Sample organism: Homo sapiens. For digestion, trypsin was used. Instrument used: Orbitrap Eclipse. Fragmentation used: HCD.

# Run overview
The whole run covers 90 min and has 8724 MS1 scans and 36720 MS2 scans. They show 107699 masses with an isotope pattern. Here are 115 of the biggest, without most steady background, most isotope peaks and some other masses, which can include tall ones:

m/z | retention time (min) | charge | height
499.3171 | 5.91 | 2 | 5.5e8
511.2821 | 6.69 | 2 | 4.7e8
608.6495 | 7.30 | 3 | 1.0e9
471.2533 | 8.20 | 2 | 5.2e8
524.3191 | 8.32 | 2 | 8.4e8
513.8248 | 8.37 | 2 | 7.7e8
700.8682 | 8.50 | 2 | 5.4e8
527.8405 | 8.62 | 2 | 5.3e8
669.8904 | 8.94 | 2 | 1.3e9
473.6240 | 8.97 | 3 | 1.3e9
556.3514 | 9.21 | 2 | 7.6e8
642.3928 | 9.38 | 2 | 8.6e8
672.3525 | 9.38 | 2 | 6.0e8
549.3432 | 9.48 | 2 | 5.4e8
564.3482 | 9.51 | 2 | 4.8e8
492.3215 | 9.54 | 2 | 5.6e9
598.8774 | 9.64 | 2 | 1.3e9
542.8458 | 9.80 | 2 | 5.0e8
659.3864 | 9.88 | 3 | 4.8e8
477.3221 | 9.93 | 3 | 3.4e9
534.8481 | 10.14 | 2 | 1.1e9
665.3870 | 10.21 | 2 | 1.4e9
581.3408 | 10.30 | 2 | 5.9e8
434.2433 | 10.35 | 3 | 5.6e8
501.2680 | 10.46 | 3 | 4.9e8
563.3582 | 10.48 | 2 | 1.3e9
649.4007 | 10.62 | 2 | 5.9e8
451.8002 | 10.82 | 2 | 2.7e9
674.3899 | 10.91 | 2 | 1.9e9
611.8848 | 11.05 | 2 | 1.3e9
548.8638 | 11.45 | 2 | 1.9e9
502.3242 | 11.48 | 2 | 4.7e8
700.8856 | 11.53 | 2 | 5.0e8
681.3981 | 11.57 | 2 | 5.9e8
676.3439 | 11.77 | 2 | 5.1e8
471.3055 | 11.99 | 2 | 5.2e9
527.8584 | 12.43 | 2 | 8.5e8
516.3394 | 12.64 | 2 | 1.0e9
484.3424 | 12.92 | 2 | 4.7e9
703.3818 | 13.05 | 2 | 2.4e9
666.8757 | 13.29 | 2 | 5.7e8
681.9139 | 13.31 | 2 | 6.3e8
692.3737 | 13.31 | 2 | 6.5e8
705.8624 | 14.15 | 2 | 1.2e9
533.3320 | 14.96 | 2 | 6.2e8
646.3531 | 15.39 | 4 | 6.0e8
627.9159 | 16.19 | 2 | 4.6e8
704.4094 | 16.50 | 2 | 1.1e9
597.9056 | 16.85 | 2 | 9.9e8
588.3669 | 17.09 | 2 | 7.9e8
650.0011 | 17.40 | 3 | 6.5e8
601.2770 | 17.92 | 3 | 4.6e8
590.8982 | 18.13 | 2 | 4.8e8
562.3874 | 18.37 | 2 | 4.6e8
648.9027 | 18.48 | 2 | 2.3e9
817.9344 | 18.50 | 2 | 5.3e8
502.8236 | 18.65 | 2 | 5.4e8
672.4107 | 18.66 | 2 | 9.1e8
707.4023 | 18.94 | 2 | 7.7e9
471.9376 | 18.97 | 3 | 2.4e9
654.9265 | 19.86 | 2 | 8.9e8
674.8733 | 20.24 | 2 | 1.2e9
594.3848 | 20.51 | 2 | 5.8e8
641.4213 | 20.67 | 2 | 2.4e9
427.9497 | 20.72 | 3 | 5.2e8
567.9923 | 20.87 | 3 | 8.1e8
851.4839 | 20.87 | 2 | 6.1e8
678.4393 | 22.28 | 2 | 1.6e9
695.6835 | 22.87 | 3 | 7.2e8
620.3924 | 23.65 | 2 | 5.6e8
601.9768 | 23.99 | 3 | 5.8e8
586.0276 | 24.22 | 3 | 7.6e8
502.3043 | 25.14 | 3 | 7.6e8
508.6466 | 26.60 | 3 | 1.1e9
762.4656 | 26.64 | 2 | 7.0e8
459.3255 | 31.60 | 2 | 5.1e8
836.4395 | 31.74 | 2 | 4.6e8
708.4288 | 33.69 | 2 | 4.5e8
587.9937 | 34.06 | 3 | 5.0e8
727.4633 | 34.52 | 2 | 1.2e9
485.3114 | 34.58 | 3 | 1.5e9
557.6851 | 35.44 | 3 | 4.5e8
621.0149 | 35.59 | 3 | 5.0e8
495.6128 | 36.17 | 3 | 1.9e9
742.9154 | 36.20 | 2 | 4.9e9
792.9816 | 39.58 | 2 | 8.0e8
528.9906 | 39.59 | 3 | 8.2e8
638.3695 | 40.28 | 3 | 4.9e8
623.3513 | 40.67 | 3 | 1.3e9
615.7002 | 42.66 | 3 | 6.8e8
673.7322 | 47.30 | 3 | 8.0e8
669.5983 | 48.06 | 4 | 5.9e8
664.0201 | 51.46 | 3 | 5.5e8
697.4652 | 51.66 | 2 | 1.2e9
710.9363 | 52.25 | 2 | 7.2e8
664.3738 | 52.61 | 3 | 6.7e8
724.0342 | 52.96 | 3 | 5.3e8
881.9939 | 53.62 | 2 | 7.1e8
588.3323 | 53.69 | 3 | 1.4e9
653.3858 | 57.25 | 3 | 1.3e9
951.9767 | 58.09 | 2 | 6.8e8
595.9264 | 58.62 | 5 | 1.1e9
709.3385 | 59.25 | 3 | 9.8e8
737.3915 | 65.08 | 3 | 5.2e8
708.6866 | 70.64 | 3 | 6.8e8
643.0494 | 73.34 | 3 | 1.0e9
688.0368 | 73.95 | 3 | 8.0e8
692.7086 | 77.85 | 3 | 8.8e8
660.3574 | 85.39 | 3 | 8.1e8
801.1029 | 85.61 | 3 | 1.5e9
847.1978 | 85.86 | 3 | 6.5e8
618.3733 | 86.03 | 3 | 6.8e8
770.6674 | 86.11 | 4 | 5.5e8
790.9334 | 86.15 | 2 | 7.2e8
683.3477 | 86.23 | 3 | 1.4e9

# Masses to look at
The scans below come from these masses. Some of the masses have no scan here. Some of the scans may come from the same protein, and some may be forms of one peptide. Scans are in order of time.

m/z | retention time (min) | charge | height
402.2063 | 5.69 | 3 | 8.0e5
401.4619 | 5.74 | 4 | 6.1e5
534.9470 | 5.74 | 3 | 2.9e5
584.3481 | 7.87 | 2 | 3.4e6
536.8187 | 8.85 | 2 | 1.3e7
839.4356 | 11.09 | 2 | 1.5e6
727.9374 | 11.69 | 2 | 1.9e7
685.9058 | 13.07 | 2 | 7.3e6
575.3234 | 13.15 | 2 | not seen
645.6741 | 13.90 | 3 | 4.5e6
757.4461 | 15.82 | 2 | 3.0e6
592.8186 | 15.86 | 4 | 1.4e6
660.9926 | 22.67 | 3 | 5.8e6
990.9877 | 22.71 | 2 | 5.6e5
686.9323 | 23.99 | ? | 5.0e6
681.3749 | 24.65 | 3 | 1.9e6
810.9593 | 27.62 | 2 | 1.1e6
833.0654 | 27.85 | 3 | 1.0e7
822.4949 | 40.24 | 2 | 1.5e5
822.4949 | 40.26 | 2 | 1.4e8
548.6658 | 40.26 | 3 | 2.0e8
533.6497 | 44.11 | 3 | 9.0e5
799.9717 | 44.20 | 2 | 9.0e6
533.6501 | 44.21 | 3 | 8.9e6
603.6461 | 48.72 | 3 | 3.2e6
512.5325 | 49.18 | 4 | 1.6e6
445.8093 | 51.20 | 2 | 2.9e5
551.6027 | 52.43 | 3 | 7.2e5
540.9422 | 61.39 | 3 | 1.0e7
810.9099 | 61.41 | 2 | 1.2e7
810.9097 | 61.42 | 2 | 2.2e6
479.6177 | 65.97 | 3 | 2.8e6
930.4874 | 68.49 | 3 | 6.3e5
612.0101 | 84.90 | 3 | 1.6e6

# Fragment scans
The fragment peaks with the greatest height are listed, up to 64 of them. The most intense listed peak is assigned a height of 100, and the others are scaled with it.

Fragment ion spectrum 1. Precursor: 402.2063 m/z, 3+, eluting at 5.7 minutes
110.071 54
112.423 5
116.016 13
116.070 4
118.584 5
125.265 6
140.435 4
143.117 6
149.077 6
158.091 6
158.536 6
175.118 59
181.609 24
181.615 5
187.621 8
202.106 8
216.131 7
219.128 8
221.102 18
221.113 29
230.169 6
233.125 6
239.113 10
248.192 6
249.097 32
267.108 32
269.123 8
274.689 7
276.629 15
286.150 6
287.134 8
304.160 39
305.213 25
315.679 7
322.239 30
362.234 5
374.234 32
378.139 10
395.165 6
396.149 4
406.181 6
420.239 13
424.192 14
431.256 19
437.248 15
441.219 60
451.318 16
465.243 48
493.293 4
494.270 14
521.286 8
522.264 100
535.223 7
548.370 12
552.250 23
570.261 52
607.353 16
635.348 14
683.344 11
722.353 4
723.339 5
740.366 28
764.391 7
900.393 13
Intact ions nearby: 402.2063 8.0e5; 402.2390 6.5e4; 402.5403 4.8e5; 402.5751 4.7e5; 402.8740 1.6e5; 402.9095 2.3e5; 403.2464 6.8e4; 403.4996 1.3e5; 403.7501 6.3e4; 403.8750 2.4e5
Annotation: 522.264 [b2]; 441.219 [y3]; 175.118 [y1]; 110.071 [immonium H]; 570.261 [y4]; 465.243 [b1]; 304.160 [y2]; 249.097 [int(EH-H2O)]; 267.108 [int(EH)]; 221.113 [y3^2+]; 740.366 [y6]; 305.213 [whole tag]; 552.250 [y4-H2O]; 607.353 [a3]; 437.248 [a1]; 276.629 [y4-H2O^2+]; 635.348 [b3]; 494.270 [a2]; 424.192 [y3-NH3]; 683.344 [y5]; 378.139 [int(EHE-H2O)]; 239.113 [int(EH-CO)]; 287.134 [y2-NH3]; 764.391 [b4]; 158.091 [y1-NH3]; 286.150 [y2-H2O]; 723.339 [y6-NH3]; 396.149 [int(EHE)]; 722.353 [y6-H2O]
Ranking: {"(+304.21)-C(+57.02)GLEHER": "confident"}
Protein: Coiled-coil domain-containing protein 9 (CCDC9, Q9Y3X0)

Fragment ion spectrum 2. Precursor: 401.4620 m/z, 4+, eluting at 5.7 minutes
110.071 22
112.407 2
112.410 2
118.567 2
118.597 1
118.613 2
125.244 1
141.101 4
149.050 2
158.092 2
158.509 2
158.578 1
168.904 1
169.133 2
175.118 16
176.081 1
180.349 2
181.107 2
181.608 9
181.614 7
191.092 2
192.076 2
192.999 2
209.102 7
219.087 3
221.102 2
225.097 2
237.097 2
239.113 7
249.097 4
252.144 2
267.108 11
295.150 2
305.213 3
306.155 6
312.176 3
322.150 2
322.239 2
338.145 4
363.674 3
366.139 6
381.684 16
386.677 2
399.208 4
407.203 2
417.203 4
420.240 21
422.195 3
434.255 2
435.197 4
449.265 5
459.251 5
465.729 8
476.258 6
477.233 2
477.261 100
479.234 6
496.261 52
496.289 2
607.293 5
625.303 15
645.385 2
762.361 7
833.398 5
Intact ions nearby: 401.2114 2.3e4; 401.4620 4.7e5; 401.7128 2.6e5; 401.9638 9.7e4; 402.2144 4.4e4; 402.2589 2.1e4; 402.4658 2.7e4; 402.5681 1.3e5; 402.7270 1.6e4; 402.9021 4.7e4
Annotation: 477.261 [b2]; 496.261 [y4]; 110.071 [immonium H]; 420.240 [b1]; 381.684 [y6^2+]; 175.118 [y1]; 625.303 [y5]; 267.108 [int(HE)]; 465.729 [y8^2+]; 762.361 [y6]; 209.102 [int(AH)]; 239.113 [int(HE-CO)]; 306.155 [int(PAH)]; 479.234 [y4-NH3]; 449.265 [a2]; 833.398 [y7]; 459.251 [b2-H2O]; 607.293 [y5-H2O]; 417.203 [y7^2+]; 338.145 [int(AHE)]; 249.097 [int(HE-H2O)]; 435.197 [int(PAHE)]; 399.208 [y3]; 305.213 [whole tag]; 312.176 [y2]; 225.097 [int(SH)]; 295.150 [y2-NH3]; 158.092 [y1-NH3]; 181.107 [int(AH-CO)]; 322.150 [int(PSH)]
Ranking: {"(+304.21)-DGPVPAHEPSHR": "confident"}
Protein: Coiled-coil domain-containing protein 9 (CCDC9, Q9Y3X0)

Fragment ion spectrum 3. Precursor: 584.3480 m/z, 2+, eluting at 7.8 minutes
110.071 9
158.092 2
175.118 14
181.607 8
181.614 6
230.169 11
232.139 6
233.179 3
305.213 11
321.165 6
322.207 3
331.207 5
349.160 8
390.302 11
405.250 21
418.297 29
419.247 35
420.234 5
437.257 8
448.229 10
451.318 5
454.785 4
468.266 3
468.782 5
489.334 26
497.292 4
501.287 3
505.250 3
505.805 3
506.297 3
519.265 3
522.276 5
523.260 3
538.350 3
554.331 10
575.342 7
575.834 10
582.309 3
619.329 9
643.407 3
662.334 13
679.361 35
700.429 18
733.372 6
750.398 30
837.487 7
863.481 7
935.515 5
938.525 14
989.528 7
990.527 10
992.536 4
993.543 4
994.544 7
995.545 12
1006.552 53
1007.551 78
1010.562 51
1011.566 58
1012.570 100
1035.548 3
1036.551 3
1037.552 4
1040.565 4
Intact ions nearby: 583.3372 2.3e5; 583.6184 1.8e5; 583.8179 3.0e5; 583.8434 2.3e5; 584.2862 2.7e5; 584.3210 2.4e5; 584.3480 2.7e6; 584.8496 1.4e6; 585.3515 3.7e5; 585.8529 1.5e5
Annotation: 419.247 [b6^2+]; 679.361 [y7]; 750.398 [y8]; 418.297 [b1]; 489.334 [b2]; 700.429 [b5]; 175.118 [y1]; 662.334 [y7-NH3]; 305.213 [whole tag]; 390.302 [a1]; 448.229 [int(PGGHV)]; 575.834 [prec-NH3^2+]; 110.071 [immonium H]; 349.160 [int(PGGH)]; 575.342 [prec-H2O^2+]; 837.487 [b6]; 232.139 [y2]; 733.372 [y8-NH3]; 468.782 [b7^2+]; 331.207 [y3]; 497.292 [b8^2+]; 643.407 [b4]; 468.266 [y4]; 505.250 [int(PGGHVG)]; 582.309 [y6]; 158.092 [y1-NH3]
Ranking: {"(+304.21)-LAPGGHVGR": "confident"}
Protein: Large ribosomal subunit protein uL4 (RPL4, P36578)

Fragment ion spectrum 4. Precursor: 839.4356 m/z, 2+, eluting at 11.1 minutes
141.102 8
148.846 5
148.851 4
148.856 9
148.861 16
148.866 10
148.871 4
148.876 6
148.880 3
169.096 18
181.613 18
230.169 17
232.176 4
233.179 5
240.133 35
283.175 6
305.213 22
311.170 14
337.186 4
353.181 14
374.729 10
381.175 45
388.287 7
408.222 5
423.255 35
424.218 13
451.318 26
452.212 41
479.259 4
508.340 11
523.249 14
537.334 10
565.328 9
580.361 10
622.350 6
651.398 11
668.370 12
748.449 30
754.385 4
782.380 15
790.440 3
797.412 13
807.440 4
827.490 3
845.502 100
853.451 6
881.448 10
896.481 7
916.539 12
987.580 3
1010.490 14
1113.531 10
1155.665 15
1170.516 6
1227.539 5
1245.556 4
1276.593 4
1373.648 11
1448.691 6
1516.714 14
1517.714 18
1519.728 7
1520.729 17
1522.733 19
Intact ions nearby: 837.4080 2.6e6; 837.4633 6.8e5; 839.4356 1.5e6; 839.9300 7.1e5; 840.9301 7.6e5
Annotation: 451.318 [y1]; 305.213 [whole tag]; 782.380 [b4]; 1010.490 [b6]; 797.412 [y4]; 668.370 [y3]; 508.340 [y2]; 537.334 [a2]; 1113.531 [y7]; 881.448 [b5]; 565.328 [b2]; 896.481 [y5]; 622.350 [b3]; 853.451 [a5]; 1170.516 [b7]; 1227.539 [b8]; 1276.593 [y8]; 754.385 [a4]
Ranking: {"(+304.21)-PYGC(+57.02)VEC(+57.02)GK(+304.21)": "fairly confident"}
Protein: Zinc finger protein 24 (ZNF24, P17028)

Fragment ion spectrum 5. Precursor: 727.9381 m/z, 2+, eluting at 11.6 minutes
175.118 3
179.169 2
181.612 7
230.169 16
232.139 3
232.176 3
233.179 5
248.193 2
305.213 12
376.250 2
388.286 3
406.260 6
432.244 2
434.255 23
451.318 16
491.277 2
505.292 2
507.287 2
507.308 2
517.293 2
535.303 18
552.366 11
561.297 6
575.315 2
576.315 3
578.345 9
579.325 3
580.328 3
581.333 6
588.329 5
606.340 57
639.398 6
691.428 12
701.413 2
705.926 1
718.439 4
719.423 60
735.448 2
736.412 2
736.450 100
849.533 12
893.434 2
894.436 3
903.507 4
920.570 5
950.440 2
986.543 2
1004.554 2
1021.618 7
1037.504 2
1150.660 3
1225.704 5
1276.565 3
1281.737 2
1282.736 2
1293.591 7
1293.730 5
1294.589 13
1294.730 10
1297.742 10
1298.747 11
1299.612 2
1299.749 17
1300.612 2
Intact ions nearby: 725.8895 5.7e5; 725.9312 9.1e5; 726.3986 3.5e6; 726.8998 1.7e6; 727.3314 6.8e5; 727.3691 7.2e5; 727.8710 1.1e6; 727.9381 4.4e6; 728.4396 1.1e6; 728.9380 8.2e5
Annotation: 736.450 [y4]; 719.423 [b4]; 606.340 [b3]; 434.255 [b1]; 535.303 [b2]; 451.318 [y1]; 849.533 [y5]; 305.213 [whole tag]; 691.428 [a4]; 552.366 [y2]; 578.345 [a3]; 1021.618 [y7]; 639.398 [y3]; 406.260 [a1]; 920.570 [y6]; 588.329 [b3-H2O]; 903.507 [b6]; 718.439 [y4-H2O]; 507.308 [a2]; 1004.554 [b7]; 986.543 [b7-H2O]; 517.293 [b2-H2O]; 701.413 [b4-H2O]
Ranking: {"(+304.21)-ETALPSTK(+304.21)": "confident"}
Protein: Pre-mRNA 3'-end-processing factor FIP1 (FIP1L1, Q6UN15)

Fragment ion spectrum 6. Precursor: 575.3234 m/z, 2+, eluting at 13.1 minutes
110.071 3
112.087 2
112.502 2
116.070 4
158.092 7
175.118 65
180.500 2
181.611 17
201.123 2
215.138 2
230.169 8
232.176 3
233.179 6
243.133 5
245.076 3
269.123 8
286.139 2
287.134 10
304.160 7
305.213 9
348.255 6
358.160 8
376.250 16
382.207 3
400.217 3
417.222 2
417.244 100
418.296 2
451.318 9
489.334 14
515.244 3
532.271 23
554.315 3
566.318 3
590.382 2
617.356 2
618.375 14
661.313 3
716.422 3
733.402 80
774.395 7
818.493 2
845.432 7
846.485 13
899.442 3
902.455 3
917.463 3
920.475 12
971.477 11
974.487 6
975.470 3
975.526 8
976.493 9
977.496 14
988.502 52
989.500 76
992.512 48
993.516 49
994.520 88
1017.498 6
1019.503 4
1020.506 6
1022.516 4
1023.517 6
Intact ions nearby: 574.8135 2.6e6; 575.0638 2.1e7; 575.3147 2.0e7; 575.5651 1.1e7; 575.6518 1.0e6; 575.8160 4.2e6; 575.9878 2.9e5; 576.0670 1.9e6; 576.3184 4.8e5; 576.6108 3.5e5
Annotation: 417.244 [y3]; 733.402 [b4]; 175.118 [y1]; 532.271 [y4]; 376.250 [b1]; 618.375 [b3]; 489.334 [b2]; 846.485 [b5]; 287.134 [y2-NH3]; 305.213 [whole tag]; 975.526 [b6]; 358.160 [int(LED)]; 158.092 [y1-NH3]; 304.160 [y2]; 774.395 [y6]; 348.255 [a1]; 243.133 [int(LE)]; 245.076 [int(ED)]; 400.217 [y3-NH3]; 515.244 [y4-NH3]; 661.313 [y5]; 566.318 [prec-H2O^2+]; 590.382 [a3]; 818.493 [a5]; 215.138 [int(LE-CO)]; 112.087 [immonium R-NH3]
Ranking: {"(+304.21)-ALEDLER": "leaning", "(+304.21)-ALEDIER": "doubtful"}
I/L variants: identical fragment masses.
Protein: Kinesin light chain 4 (KLC4, Q9NSK0) (or a close relative)

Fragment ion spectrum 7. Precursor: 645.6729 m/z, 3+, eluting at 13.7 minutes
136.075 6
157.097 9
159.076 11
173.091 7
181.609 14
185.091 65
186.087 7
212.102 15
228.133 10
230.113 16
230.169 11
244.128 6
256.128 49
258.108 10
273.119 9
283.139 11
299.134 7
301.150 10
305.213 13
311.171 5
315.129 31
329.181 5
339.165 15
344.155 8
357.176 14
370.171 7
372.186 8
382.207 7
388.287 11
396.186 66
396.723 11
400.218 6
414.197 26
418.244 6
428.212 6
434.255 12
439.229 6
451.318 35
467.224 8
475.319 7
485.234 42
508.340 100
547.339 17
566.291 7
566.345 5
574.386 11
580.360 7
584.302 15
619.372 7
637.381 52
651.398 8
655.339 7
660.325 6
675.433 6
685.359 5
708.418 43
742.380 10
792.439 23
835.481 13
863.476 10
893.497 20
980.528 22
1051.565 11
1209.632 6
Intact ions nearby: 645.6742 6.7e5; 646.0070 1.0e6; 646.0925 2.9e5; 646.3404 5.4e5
Annotation: 508.340 [y2]; 396.186 [b5-H2O]; 185.091 [b2]; 637.381 [y3]; 256.128 [b3]; 708.418 [y4]; 485.234 [b6]; 451.318 [y1]; 414.197 [b5]; 980.528 [y7]; 893.497 [y6]; 230.113 [int(ATG)]; 339.165 [b4-H2O]; 584.302 [b7]; 212.102 [int(ATG-H2O)]; 357.176 [b4]; 305.213 [whole tag]; 159.076 [int(TG)]; 1051.565 [y8]; 258.108 [int(AEG)]; 228.133 [a3]; 301.150 [int(AATG)]; 157.097 [a2]; 273.119 [int(SGQ)]; 344.155 [int(ASGQ)]; 467.224 [b6-H2O]; 566.291 [b7-H2O]; 619.372 [y3-H2O]; 173.091 [int(AT)]; 655.339 [b8]; 186.087 [int(GQ)]; 244.128 [int(AAT)]; 1209.632 [y10]; 329.181 [a4]
Ranking: {"(+42.01)-AAATGAVAASAASGQAEGK(+304.21)": "confident"}
Protein: SAFB-like transcription modulator (SLTM, Q9NWH9)

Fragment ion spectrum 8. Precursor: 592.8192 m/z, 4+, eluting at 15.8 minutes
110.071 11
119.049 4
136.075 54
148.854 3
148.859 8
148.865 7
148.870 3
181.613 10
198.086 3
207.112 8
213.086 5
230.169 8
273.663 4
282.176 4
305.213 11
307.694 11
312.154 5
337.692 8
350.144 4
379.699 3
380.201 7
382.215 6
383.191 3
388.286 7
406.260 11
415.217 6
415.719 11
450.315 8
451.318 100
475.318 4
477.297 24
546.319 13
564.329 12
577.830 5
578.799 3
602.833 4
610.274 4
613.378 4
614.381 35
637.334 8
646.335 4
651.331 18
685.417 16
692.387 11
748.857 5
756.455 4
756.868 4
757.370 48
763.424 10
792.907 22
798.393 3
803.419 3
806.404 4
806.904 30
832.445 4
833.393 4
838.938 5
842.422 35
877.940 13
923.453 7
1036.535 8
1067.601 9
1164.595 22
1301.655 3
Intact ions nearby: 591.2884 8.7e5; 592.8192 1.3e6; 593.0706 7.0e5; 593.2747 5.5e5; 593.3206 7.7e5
Annotation: 451.318 [y1]; 136.075 [immonium Y]; 757.370 [b11^2+]; 842.422 [b13^2+]; 614.381 [y2]; 806.904 [b12^2+]; 477.297 [b2]; 1164.595 [b8]; 651.331 [b9^2+]; 685.417 [y3]; 546.319 [b3-H2O]; 877.940 [b14^2+]; 564.329 [b3]; 692.387 [b4]; 110.071 [immonium H]; 307.694 [y2^2+]; 406.260 [b1]; 305.213 [whole tag]; 763.424 [b5]; 1067.601 [y7]; 1036.535 [b7]; 923.453 [b6]; 748.857 [b11-NH3^2+]; 213.086 [int(PD)]; 838.938 [y12^2+]; 312.154 [int(PDV)]; 756.455 [y4]; 350.144 [int(HPD)]; 602.833 [y8^2+]; 383.191 [int(PDVA)]; 1301.655 [b9]; 803.419 [y11^2+]; 798.393 [b12-NH3^2+]
Ranking: {"(+304.21)-TASQAC(+57.02)LQHPDVAAYK(+304.21)": "confident"}
Protein: Catenin alpha-1 (CTNNA1, P35221)

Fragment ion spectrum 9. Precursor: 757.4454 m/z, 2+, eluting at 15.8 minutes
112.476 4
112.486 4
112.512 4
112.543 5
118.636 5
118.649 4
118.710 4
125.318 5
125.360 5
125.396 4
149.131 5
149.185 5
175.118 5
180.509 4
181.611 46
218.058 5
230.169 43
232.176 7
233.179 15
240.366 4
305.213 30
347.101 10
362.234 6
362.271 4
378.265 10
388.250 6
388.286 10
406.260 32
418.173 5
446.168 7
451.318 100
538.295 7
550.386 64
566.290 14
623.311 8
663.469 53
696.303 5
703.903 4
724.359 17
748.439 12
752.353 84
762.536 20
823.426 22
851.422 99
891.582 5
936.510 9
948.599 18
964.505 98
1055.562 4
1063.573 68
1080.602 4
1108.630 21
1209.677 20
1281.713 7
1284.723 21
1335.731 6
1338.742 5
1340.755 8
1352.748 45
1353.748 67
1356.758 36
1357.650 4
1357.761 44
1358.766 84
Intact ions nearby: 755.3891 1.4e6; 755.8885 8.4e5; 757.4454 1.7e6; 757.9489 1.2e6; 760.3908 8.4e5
Annotation: 451.318 [y1]; 851.422 [b5]; 964.505 [b6]; 752.353 [b4]; 1063.573 [b7]; 550.386 [y2]; 663.469 [y3]; 406.260 [b1]; 305.213 [whole tag]; 823.426 [a5]; 1108.630 [y7]; 762.536 [y4]; 948.599 [y6]; 724.359 [a4]; 566.290 [b2]; 748.439 [prec-H2O^2+]; 378.265 [a1]; 347.101 [int(C(+57.02)GE)]; 936.510 [a6]; 623.311 [b3]; 538.295 [a2]; 446.168 [int(C(+57.02)GEV)]; 891.582 [y5]; 218.058 [int(C(+57.02)G)]
Ranking: {"(+304.21)-TC(+57.02)GEVIVK(+304.21)": "confident"}
Protein: Zinc finger protein 281 (ZNF281, Q9Y2X9)

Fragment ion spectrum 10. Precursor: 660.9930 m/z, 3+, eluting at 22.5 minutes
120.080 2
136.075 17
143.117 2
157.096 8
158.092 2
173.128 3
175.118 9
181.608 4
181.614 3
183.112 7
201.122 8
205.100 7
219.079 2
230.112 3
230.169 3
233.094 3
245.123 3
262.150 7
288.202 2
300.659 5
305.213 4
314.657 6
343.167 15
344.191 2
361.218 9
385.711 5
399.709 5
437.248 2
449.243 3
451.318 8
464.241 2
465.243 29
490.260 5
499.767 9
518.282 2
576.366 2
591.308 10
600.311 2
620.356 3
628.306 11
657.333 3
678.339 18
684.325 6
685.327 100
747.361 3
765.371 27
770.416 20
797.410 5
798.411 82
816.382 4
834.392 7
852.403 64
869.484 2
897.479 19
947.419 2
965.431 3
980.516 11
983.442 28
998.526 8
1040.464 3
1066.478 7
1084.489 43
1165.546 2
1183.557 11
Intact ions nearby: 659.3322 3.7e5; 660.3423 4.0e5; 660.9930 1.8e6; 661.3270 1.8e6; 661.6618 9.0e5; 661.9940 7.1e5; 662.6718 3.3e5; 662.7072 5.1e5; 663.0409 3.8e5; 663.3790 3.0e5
Annotation: 685.327 [b3]; 798.411 [b4]; 852.403 [y8]; 1084.489 [y10]; 465.243 [b1]; 983.442 [y9]; 765.371 [y7]; 770.416 [a4]; 897.479 [b5]; 678.339 [y6]; 136.075 [immonium Y]; 980.516 [b6-H2O]; 628.306 [b2]; 1183.557 [y11]; 591.308 [y5]; 175.118 [y1]; 361.218 [y3]; 998.526 [b6]; 201.122 [int(VT)]; 205.100 [int(TM-CO)]; 834.392 [y8-H2O]; 262.150 [y2]; 183.112 [int(VT-H2O)]; 1066.478 [y10-H2O]; 490.260 [y4]; 305.213 [whole tag]; 233.094 [int(TM)]; 747.361 [y7-H2O]; 245.123 [y2-NH3]; 965.431 [y9-H2O]; 173.128 [int(VT-CO)]; 657.333 [a3]; 1165.546 [y11-H2O]; 437.248 [a1]; 600.311 [a2]; 158.092 [y1-NH3]; 344.191 [y3-NH3]; 219.079 [int(MS)]; 869.484 [a5]
Ranking: {"(+304.21)-C(+57.02)YGIVTMSSSTEVSR": "confident"}
Protein: SAFB-like transcription modulator (SLTM, Q9NWH9)

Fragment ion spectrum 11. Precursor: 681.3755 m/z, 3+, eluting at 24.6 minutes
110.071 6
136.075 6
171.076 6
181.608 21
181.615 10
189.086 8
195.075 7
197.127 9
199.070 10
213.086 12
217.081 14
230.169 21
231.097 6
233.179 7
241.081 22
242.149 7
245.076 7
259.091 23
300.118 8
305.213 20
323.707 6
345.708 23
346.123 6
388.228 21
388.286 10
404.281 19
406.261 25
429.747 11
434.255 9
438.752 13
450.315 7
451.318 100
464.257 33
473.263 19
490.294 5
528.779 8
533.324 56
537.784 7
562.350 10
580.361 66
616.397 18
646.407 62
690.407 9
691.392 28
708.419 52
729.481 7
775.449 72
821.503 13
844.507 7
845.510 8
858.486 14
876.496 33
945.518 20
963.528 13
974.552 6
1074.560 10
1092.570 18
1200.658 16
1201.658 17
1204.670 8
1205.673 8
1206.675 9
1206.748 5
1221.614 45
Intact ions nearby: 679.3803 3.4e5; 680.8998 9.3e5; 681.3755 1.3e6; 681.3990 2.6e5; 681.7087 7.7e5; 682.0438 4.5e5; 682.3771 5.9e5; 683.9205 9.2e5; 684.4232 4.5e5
Annotation: 451.318 [y1]; 775.449 [b4]; 580.361 [y2]; 646.407 [b3]; 533.324 [b2]; 708.419 [y3]; 1221.614 [b8]; 876.496 [b5]; 691.392 [y3-NH3]; 345.708 [y3-H2O^2+]; 259.091 [int(EE)]; 241.081 [int(EE-H2O)]; 945.518 [b6-H2O]; 305.213 [whole tag]; 404.281 [b1]; 1092.570 [b7]; 858.486 [b5-H2O]; 217.081 [int(SE)]; 963.528 [b6]; 821.503 [y4]; 213.086 [int(ET-H2O)]; 199.070 [int(SE-H2O)]; 562.350 [y2-H2O]; 1074.560 [b7-H2O]; 690.407 [y3-H2O]; 189.086 [int(TS)]; 242.149 [int(IQ)]; 346.123 [int(SEE)]; 231.097 [int(ET)]; 171.076 [int(TS-H2O)]
Ranking: {"(+304.21)-VEIETSEEIQEK(+304.21)": "confident"}
Protein: Mediator of DNA damage checkpoint protein 1 (MDC1, Q14676)

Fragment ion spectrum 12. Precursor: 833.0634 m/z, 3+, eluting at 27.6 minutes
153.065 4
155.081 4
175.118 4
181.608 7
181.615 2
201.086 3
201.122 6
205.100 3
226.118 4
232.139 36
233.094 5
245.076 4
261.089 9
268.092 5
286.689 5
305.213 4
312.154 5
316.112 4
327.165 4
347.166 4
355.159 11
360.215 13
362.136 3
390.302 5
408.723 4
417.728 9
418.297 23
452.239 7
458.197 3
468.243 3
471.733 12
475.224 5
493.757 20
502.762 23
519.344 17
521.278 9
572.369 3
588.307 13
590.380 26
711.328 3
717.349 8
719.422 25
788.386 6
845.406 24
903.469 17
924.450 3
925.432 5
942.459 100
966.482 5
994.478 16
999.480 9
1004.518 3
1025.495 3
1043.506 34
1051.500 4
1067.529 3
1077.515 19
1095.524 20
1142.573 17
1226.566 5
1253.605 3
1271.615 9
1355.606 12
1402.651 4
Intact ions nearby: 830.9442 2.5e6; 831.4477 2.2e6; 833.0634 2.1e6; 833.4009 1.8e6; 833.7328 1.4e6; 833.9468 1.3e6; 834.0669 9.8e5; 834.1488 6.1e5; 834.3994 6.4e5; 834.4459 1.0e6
Annotation: 942.459 [y9]; 232.139 [y2]; 1043.506 [y10]; 590.380 [b3]; 719.422 [b4]; 845.406 [y8]; 418.297 [b1]; 1095.524 [b7]; 1077.515 [b7-H2O]; 519.344 [b2]; 1142.573 [y11]; 994.478 [b6]; 588.307 [y5]; 471.733 [y9^2+]; 1355.606 [b9]; 355.159 [int(PGAE)]; 261.089 [int(ME)]; 1271.615 [y12]; 717.349 [y6]; 788.386 [y7]; 201.122 [int(VT)]; 475.224 [y4]; 1226.566 [b8]; 233.094 [int(TM)]; 966.482 [a6]; 390.302 [a1]; 925.432 [y9-NH3]; 305.213 [whole tag]; 226.118 [int(PGA)]; 347.166 [y3]; 1402.651 [y13]; 155.081 [int(PG)]; 175.118 [y1]; 245.076 [int(ED)]; 316.112 [int(AED)]; 327.165 [int(TPGA)]; 201.086 [int(AE)]; 205.100 [int(TM-CO)]; 1253.605 [y12-H2O]; 1067.529 [a7]; 468.243 [int(PGAEI)]; 362.136 [int(TME)]; 924.450 [y9-H2O]; 1025.495 [y10-H2O]; 572.369 [b3-H2O]; 458.197 [y4-NH3]
Ranking: {"(+304.21)-ITAEDC(+57.02)TMEVTPGAEIQDGR": "confident"}
Protein: Pre-mRNA 3'-end-processing factor FIP1 (FIP1L1, Q6UN15)

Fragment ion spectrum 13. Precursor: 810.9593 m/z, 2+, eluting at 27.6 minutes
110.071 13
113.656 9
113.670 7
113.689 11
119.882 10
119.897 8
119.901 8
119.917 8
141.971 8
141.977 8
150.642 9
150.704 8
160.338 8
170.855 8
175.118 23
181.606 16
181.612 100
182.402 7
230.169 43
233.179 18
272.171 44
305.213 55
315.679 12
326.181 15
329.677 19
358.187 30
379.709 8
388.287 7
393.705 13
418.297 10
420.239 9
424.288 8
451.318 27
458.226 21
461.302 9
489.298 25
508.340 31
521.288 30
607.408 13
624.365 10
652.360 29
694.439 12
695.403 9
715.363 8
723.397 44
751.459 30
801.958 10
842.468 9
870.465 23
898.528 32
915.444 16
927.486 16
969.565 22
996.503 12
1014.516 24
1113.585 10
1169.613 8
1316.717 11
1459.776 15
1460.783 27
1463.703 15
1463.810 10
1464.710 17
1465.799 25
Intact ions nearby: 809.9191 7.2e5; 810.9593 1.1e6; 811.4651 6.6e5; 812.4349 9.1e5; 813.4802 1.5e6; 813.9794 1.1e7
Annotation: 305.213 [whole tag]; 723.397 [b4]; 898.528 [y6]; 508.340 [y2]; 751.459 [y5]; 652.360 [b3]; 451.318 [y1]; 489.298 [b2]; 1014.516 [b7]; 870.465 [b5]; 969.565 [y7]; 927.486 [b6]; 607.408 [y3]; 996.503 [b7-H2O]; 694.439 [y4]; 801.958 [prec-H2O^2+]; 1113.585 [b8]; 624.365 [a3]; 461.302 [a2]; 695.403 [a4]; 842.468 [a5]
Ranking: {"(+304.21)-PSYAFGSVGK(+304.21)": "fairly confident"}
Protein: Peptidyl-prolyl cis-trans isomerase FKBP4 (FKBP4, Q02790)

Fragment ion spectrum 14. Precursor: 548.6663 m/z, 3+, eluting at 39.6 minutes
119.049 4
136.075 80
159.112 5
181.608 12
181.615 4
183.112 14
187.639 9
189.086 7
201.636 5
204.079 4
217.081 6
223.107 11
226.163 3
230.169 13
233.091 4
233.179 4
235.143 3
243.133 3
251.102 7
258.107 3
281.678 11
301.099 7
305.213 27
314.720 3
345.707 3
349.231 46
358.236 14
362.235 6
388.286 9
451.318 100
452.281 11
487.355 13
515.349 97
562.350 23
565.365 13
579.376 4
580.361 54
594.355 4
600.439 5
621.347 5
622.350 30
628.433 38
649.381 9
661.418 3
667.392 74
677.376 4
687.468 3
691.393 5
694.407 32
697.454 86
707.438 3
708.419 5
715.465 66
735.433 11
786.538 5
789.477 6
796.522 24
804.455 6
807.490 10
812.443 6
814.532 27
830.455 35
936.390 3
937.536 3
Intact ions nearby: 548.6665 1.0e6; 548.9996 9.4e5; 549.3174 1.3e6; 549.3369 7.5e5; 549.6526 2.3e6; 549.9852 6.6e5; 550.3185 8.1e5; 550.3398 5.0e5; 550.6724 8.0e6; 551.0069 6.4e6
Annotation: 451.318 [y1]; 515.349 [b2]; 697.454 [b4-H2O]; 136.075 [immonium Y]; 667.392 [y3]; 715.465 [b4]; 580.361 [y2]; 628.433 [b3]; 830.455 [y4]; 305.213 [whole tag]; 814.532 [b5]; 796.522 [b5-H2O]; 562.350 [y2-H2O]; 487.355 [a2]; 281.678 [y2-H2O^2+]; 223.107 [int(YS-CO)]; 649.381 [y3-H2O]; 251.102 [int(YS)]; 189.086 [int(SE-CO)]; 217.081 [int(SE)]; 812.443 [y4-H2O]; 600.439 [a3]; 786.538 [a5]; 233.091 [int(YS-H2O)]; 687.468 [a4]; 226.163 [y1^2+]
Ranking: {"(+304.21)-PLISVYSEK(+304.21)": "confident"}
Protein: Large ribosomal subunit protein uL4 (RPL4, P36578)

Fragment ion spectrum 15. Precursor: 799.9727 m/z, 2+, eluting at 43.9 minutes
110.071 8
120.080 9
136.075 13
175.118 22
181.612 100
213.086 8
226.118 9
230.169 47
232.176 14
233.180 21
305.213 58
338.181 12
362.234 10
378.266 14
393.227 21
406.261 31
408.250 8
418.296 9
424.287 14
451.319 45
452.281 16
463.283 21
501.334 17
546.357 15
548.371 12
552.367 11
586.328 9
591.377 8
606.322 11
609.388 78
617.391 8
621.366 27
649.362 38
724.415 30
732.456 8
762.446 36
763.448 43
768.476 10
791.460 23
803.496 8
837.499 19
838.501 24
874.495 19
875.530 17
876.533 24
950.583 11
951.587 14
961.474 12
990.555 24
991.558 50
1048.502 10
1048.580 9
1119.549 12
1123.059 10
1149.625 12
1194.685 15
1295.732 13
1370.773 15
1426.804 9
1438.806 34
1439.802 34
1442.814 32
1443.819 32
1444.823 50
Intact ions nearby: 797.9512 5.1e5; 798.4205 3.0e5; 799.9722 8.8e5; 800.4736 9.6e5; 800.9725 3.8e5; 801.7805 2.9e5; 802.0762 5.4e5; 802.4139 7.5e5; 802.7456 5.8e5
Annotation: 609.388 [y3]; 305.213 [whole tag]; 451.319 [y1]; 649.362 [b3]; 762.446 [b4]; 406.261 [b1]; 724.415 [y4]; 621.366 [a3]; 990.555 [b6]; 791.460 [prec-NH3^2+]; 463.283 [b2]; 837.499 [y5]; 875.530 [b5]; 378.266 [a1]; 950.583 [y6]; 552.367 [y2]; 591.377 [y3-H2O]
Ranking: {"(+304.21)-TGWLLDGTK(+304.21)": "confident"}
Protein: Peptidyl-prolyl cis-trans isomerase FKBP4 (FKBP4, Q02790)

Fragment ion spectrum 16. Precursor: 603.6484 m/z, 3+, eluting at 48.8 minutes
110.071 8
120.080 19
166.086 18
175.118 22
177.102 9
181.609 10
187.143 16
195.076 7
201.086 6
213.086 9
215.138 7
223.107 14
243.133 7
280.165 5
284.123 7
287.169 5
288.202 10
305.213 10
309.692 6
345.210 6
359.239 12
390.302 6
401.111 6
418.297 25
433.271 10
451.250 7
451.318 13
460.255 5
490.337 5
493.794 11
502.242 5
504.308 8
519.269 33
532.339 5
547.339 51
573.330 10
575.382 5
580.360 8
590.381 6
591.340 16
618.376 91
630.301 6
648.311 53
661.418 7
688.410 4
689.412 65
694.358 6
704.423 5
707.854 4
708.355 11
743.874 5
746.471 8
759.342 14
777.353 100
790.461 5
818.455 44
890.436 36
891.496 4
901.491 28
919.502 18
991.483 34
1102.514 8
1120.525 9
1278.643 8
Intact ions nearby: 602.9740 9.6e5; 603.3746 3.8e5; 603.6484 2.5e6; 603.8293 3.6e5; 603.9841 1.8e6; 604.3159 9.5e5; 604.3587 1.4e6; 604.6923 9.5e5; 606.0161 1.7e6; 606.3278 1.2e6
Annotation: 777.353 [y6]; 618.376 [b3]; 689.412 [b4]; 648.311 [y5]; 547.339 [b2]; 818.455 [b5]; 890.436 [y7]; 991.483 [y8]; 519.269 [y4]; 901.491 [b6-H2O]; 418.297 [b1]; 175.118 [y1]; 919.502 [b6]; 187.143 [int(TL-CO)]; 759.342 [y6-H2O]; 359.239 [y3]; 288.202 [y2]; 305.213 [whole tag]; 1120.525 [y9]; 1102.514 [y9-H2O]; 661.418 [a4]; 215.138 [int(TL)]; 243.133 [int(LE)]; 590.381 [a3]; 390.302 [a1]; 630.301 [y5-H2O]; 201.086 [int(EA)]; 502.242 [y4-NH3]; 790.461 [a5]
Ranking: {"(+304.21)-LEAAETLEEC(+57.02)ALR": "confident"}
Protein: Kinesin light chain 4 (KLC4, Q9NSK0)

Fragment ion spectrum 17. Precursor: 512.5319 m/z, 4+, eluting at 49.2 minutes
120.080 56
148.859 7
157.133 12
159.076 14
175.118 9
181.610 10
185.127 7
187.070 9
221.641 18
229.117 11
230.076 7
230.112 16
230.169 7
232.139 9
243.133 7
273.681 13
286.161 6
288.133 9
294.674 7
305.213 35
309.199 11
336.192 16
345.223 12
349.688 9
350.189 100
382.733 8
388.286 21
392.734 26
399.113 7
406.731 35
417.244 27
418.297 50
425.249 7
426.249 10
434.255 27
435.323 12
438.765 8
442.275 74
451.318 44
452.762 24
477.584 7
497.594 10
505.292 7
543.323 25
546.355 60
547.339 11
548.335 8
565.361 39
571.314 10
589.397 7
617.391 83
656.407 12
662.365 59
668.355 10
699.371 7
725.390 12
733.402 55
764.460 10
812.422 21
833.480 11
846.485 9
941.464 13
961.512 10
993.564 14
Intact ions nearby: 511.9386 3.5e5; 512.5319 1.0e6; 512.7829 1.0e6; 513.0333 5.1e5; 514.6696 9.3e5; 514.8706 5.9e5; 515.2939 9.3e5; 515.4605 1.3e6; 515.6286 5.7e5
Annotation: 617.391 [b3]; 546.355 [b2]; 120.080 [immonium F]; 418.297 [b1]; 451.318 [y1]; 565.361 [y2]; 305.213 [whole tag]; 812.422 [y4]; 230.112 [int(SAA)]; 993.564 [b7]; 941.464 [y5]; 725.390 [y3]; 833.480 [b5-H2O]; 764.460 [b4]; 548.335 [y2-NH3]; 589.397 [a3]
Ranking: {"(+304.21)-LQAFSAAIESC(+57.02)NK(+304.21)": "confident"}
Protein: Peptidyl-prolyl cis-trans isomerase FKBP4 (FKBP4, Q02790)

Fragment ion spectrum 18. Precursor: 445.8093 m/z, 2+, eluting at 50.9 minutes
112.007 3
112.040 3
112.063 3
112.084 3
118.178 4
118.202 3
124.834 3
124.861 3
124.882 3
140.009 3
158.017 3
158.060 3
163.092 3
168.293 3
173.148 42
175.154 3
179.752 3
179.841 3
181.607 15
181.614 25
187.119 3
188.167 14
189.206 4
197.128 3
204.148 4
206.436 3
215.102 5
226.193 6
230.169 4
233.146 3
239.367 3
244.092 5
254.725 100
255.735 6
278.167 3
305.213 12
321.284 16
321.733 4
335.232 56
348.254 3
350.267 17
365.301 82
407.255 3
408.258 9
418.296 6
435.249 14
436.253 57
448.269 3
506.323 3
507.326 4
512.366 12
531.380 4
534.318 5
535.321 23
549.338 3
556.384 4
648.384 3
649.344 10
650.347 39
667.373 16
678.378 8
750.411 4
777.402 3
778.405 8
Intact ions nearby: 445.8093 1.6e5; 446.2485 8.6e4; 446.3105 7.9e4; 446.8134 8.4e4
Annotation: no ion series assigned
Ranking: none found

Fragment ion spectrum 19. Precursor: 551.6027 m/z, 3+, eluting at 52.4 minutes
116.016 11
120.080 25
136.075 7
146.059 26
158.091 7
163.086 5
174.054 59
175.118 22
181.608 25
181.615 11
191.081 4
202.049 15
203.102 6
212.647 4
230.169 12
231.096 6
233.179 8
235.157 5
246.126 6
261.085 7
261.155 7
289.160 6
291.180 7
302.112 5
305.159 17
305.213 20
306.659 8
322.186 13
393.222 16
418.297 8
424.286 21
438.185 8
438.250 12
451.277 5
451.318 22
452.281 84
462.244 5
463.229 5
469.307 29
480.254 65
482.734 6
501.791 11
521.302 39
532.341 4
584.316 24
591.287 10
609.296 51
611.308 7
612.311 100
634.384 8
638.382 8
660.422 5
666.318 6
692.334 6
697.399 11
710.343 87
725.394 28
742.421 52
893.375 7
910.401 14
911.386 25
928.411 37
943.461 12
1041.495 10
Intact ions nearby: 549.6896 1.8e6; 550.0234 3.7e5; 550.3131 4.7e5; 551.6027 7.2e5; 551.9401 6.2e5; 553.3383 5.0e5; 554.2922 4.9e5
Annotation: 612.311 [b2]; 710.343 [y6]; 452.281 [b1]; 480.254 [y4]; 609.296 [y5]; 928.411 [y7]; 725.394 [b3]; 911.386 [y7-NH3]; 120.080 [immonium F]; 584.316 [a2]; 175.118 [y1]; 424.286 [a1]; 305.213 [whole tag]; 305.159 [y2-NH3]; 393.222 [y3]; 910.401 [y7-H2O]; 322.186 [y2]; 943.461 [b4]; 697.399 [a3]; 591.287 [y5-H2O]; 1041.495 [y8]; 158.091 [y1-NH3]; 231.096 [int(TE)]; 203.102 [int(TE-CO)]; 692.334 [y6-H2O]; 462.244 [y4-H2O]; 463.229 [y4-NH3]
Ranking: {"(+304.21)-FC(+57.02)IW(+31.99)TESAFR": "fairly confident"}
Protein: Large ribosomal subunit protein uL4 (RPL4, P36578)

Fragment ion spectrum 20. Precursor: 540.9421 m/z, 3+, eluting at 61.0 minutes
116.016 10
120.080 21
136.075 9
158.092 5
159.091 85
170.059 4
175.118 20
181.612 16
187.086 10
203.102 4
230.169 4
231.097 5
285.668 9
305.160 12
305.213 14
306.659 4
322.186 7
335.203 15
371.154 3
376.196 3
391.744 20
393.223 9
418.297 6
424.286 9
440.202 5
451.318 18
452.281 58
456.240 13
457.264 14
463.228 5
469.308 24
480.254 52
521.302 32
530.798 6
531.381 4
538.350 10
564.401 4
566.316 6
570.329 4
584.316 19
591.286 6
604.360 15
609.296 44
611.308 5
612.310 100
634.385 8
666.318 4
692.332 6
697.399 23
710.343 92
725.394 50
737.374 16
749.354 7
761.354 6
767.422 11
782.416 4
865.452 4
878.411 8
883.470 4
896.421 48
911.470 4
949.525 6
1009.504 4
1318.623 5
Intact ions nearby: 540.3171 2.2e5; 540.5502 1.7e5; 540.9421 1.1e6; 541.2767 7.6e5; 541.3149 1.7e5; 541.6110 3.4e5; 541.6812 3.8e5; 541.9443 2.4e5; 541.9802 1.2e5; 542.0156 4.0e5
Against scan 19, this peptide measures about 31.98 Da lighter. The peaks in common include scan 19's b2, b3, y1, y2, y3, y4, y5 and y6. Moved by the same mass: scan 19's b4 to 911.470, y7 to 896.421, y8 to 1009.504.
Annotation: 612.310 [b2]; 710.343 [y6]; 159.091 [immonium W]; 452.281 [b1]; 480.254 [y4]; 725.394 [b3]; 896.421 [y7]; 609.296 [y5]; 697.399 [a3]; 120.080 [immonium F]; 175.118 [y1]; 584.316 [a2]; 305.213 [whole tag]; 305.160 [y2-NH3]; 393.223 [y3]; 424.286 [a1]; 878.411 [y7-H2O]; 322.186 [y2]; 692.332 [y6-H2O]; 591.286 [y5-H2O]; 231.097 [int(TE)]; 463.228 [y4-NH3]; 158.092 [y1-NH3]; 440.202 [y7-NH3^2+]; 203.102 [int(TE-CO)]; 1009.504 [y8]; 911.470 [b4]; 376.196 [y3-NH3]
Ranking: {"(+304.21)-FC(+57.02)IWTESAFR": "confident"}
Protein: Large ribosomal subunit protein uL4 (RPL4, P36578)

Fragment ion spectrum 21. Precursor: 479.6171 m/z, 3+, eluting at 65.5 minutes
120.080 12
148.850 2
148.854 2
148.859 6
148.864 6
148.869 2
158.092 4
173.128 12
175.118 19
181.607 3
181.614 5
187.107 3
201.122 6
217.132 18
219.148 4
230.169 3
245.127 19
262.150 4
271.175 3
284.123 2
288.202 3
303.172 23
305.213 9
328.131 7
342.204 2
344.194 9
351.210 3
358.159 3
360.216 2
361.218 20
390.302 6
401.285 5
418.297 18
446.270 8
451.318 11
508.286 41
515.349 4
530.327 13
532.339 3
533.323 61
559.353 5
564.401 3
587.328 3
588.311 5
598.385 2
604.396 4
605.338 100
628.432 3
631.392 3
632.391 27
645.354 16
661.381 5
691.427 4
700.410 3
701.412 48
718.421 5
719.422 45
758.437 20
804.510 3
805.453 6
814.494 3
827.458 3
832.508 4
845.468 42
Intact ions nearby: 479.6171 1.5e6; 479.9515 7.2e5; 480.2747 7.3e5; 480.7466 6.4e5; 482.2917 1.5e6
Annotation: 605.338 [y5]; 533.323 [b2]; 701.412 [b4-H2O]; 719.422 [b4]; 508.286 [y4]; 632.391 [b3]; 303.172 [y5^2+]; 361.218 [y3]; 245.127 [y2-NH3]; 175.118 [y1]; 418.297 [b1]; 173.128 [int(SL-CO)]; 120.080 [immonium F]; 305.213 [whole tag]; 344.194 [y3-NH3]; 201.122 [int(SL)]; 390.302 [a1]; 805.453 [y7]; 718.421 [y6]; 588.311 [y5-NH3]; 262.150 [y2]; 158.092 [y1-NH3]; 691.427 [a4]; 604.396 [a3]; 832.508 [b5]; 814.494 [b5-H2O]; 700.410 [y6-H2O]; 804.510 [a5]; 187.107 [int(VS)]; 587.328 [y5-H2O]
Ranking: {"(+304.21)-LDVSLPFVSR": "confident"}
Protein: Mediator of DNA damage checkpoint protein 1 (MDC1, Q14676)

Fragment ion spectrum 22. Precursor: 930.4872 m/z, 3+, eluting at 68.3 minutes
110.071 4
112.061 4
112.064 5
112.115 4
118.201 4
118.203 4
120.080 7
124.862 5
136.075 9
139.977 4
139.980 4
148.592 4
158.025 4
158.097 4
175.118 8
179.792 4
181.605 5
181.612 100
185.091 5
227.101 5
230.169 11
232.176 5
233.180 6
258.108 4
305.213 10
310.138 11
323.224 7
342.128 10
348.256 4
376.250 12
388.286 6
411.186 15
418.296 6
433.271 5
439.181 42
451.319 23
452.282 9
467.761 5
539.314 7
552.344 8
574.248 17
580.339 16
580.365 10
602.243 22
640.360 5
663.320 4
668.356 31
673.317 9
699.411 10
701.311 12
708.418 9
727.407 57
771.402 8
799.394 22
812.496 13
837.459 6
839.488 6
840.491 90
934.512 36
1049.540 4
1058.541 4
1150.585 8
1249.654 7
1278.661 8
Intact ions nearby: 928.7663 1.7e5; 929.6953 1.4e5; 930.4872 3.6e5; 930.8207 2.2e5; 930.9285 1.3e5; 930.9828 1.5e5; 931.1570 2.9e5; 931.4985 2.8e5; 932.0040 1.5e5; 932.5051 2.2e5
Annotation: 840.491 [b5]; 727.407 [b4]; 439.181 [int(PPDE)]; 934.512 [y5]; 451.319 [y1]; 602.243 [int(PPDEY)]; 580.339 [b3]; 812.496 [a5]; 376.250 [b1]; 701.311 [int(PPDEYV)]; 310.138 [int(PPD)]; 305.213 [whole tag]; 342.128 [int(PDE)]; 699.411 [a4]; 580.365 [y2]; 708.418 [y3]; 136.075 [immonium Y]; 1278.661 [b9]; 552.344 [a3]; 1150.585 [y7]; 1249.654 [y8]; 120.080 [immonium F]; 837.459 [y4]; 433.271 [b2]; 467.761 [y5^2+]; 348.256 [a1]; 1049.540 [y6]
Ranking: {"(+304.21)-AGFFLPPDEYVVTDPEQEK(+304.21)": "confident"}
Protein: Mediator of DNA damage checkpoint protein 1 (MDC1, Q14676)

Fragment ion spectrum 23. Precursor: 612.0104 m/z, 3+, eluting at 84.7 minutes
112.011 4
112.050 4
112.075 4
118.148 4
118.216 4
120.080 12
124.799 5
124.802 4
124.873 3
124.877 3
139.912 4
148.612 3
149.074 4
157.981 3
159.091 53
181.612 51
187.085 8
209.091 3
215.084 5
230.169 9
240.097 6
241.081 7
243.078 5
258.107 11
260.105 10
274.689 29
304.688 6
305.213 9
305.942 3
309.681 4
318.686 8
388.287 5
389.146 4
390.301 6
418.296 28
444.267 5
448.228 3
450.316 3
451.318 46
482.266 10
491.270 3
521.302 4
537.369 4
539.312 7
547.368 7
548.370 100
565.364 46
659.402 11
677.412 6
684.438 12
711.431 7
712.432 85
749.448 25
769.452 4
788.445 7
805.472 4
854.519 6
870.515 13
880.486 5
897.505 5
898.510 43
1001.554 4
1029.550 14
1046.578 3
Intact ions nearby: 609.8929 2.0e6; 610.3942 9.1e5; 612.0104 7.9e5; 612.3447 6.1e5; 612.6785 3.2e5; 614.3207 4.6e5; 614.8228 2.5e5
Annotation: 548.370 [y2]; 712.432 [b3]; 159.091 [immonium W]; 565.364 [b2]; 451.318 [y1]; 898.510 [b4]; 274.689 [y2^2+]; 418.296 [b1]; 1029.550 [b5]; 870.515 [a4]; 120.080 [immonium F]; 684.438 [a3]; 258.107 [int(QE)]; 659.402 [y3-H2O]; 260.105 [int(MQ)]; 305.213 [whole tag]; 788.445 [y4-NH3]; 677.412 [y3]; 240.097 [int(QE-H2O)]; 390.301 [a1]; 805.472 [y4]; 1001.554 [a5]; 389.146 [int(MQE)]; 537.369 [a2]
Ranking: {"(+304.21)-LFFWMQEPK(+304.21)": "confident"}
Protein: Proteasomal ubiquitin receptor ADRM1 (ADRM1, Q16186)

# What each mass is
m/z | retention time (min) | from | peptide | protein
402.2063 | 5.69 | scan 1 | (+304.21)-C(+57.02)GLEHER | CCDC9
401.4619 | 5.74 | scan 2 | (+304.21)-DGPVPAHEPSHR | CCDC9
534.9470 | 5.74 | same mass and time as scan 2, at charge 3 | (+304.21)-DGPVPAHEPSHR | CCDC9
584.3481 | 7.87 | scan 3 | (+304.21)-LAPGGHVGR | RPL4
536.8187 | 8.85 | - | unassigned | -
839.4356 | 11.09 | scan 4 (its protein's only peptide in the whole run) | (+304.21)-PYGC(+57.02)VEC(+57.02)GK(+304.21) | ZNF24 (rests on one peptide)
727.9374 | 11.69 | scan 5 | (+304.21)-ETALPSTK(+304.21) | FIP1L1
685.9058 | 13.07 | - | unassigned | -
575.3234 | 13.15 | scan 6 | (+304.21)-ALEDLER (I or L uncertain) | KLC4 (or a close relative)
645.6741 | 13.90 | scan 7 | (+42.01)-AAATGAVAASAASGQAEGK(+304.21) | SLTM
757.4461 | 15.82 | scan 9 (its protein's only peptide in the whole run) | (+304.21)-TC(+57.02)GEVIVK(+304.21) | ZNF281 (rests on one peptide)
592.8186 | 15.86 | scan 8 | (+304.21)-TASQAC(+57.02)LQHPDVAAYK(+304.21) | CTNNA1
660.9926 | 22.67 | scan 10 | (+304.21)-C(+57.02)YGIVTMSSSTEVSR | SLTM
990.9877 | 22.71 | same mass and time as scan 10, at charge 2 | (+304.21)-C(+57.02)YGIVTMSSSTEVSR | SLTM
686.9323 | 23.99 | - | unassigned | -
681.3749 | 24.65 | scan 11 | (+304.21)-VEIETSEEIQEK(+304.21) | MDC1
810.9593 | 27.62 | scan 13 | (+304.21)-PSYAFGSVGK(+304.21) | FKBP4
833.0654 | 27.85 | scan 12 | (+304.21)-ITAEDC(+57.02)TMEVTPGAEIQDGR | FIP1L1
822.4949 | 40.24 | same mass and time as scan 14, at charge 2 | (+304.21)-PLISVYSEK(+304.21) | RPL4
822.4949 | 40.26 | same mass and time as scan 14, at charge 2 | (+304.21)-PLISVYSEK(+304.21) | RPL4
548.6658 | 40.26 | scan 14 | (+304.21)-PLISVYSEK(+304.21) | RPL4
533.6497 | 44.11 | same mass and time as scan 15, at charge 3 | (+304.21)-TGWLLDGTK(+304.21) | FKBP4
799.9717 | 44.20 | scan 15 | (+304.21)-TGWLLDGTK(+304.21) | FKBP4
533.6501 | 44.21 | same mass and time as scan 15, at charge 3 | (+304.21)-TGWLLDGTK(+304.21) | FKBP4
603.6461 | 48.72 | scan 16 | (+304.21)-LEAAETLEEC(+57.02)ALR | KLC4
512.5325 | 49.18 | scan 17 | (+304.21)-LQAFSAAIESC(+57.02)NK(+304.21) | FKBP4
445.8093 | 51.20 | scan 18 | unassigned | -
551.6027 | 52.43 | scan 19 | (+304.21)-FC(+57.02)IW(+31.99)TESAFR | RPL4
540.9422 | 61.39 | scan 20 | (+304.21)-FC(+57.02)IWTESAFR | RPL4
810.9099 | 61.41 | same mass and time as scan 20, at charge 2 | (+304.21)-FC(+57.02)IWTESAFR | RPL4
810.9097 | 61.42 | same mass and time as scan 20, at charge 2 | (+304.21)-FC(+57.02)IWTESAFR | RPL4
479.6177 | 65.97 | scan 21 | (+304.21)-LDVSLPFVSR | MDC1
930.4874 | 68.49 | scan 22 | (+304.21)-AGFFLPPDEYVVTDPEQEK(+304.21) | MDC1
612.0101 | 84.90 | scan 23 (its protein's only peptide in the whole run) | (+304.21)-LFFWMQEPK(+304.21) | ADRM1 (rests on one peptide)

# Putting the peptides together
- Scans 1 and 2: 2 peptides of Coiled-coil domain-containing protein 9 (CCDC9, Q9Y3X0). These scans cover residues 233-239 and 304-315 of its 531 residues.
- Scans 3, 14, 19 and 20: 3 peptides of Large ribosomal subunit protein uL4 (RPL4, P36578). These scans cover residues 6-14 and 240-258 of its 427 residues.
- Scans 5 and 12: 2 peptides of Pre-mRNA 3'-end-processing factor FIP1 (FIP1L1, Q6UN15). These scans cover residues 211-230 and 247-254 of its 594 residues.
- Scans 6 and 16: 2 peptides of Kinesin light chain 4 (KLC4, Q9NSK0). These scans cover residues 237-243 and 480-492 of its 619 residues. 1 of the peptides could also come from a close relative.
- Scans 7 and 10: 2 peptides of SAFB-like transcription modulator (SLTM, Q9NWH9). These scans cover residues 2-20 and 426-440 of its 1034 residues.
- Scans 11, 21 and 22: 3 peptides of Mediator of DNA damage checkpoint protein 1 (MDC1, Q14676). These scans cover residues 133-142, 892-903 and 1959-1977 of its 2089 residues.
- Scans 13, 15 and 17: 3 peptides of Peptidyl-prolyl cis-trans isomerase FKBP4 (FKBP4, Q02790). These scans cover residues 58-66, 223-232 and 332-344 of its 459 residues.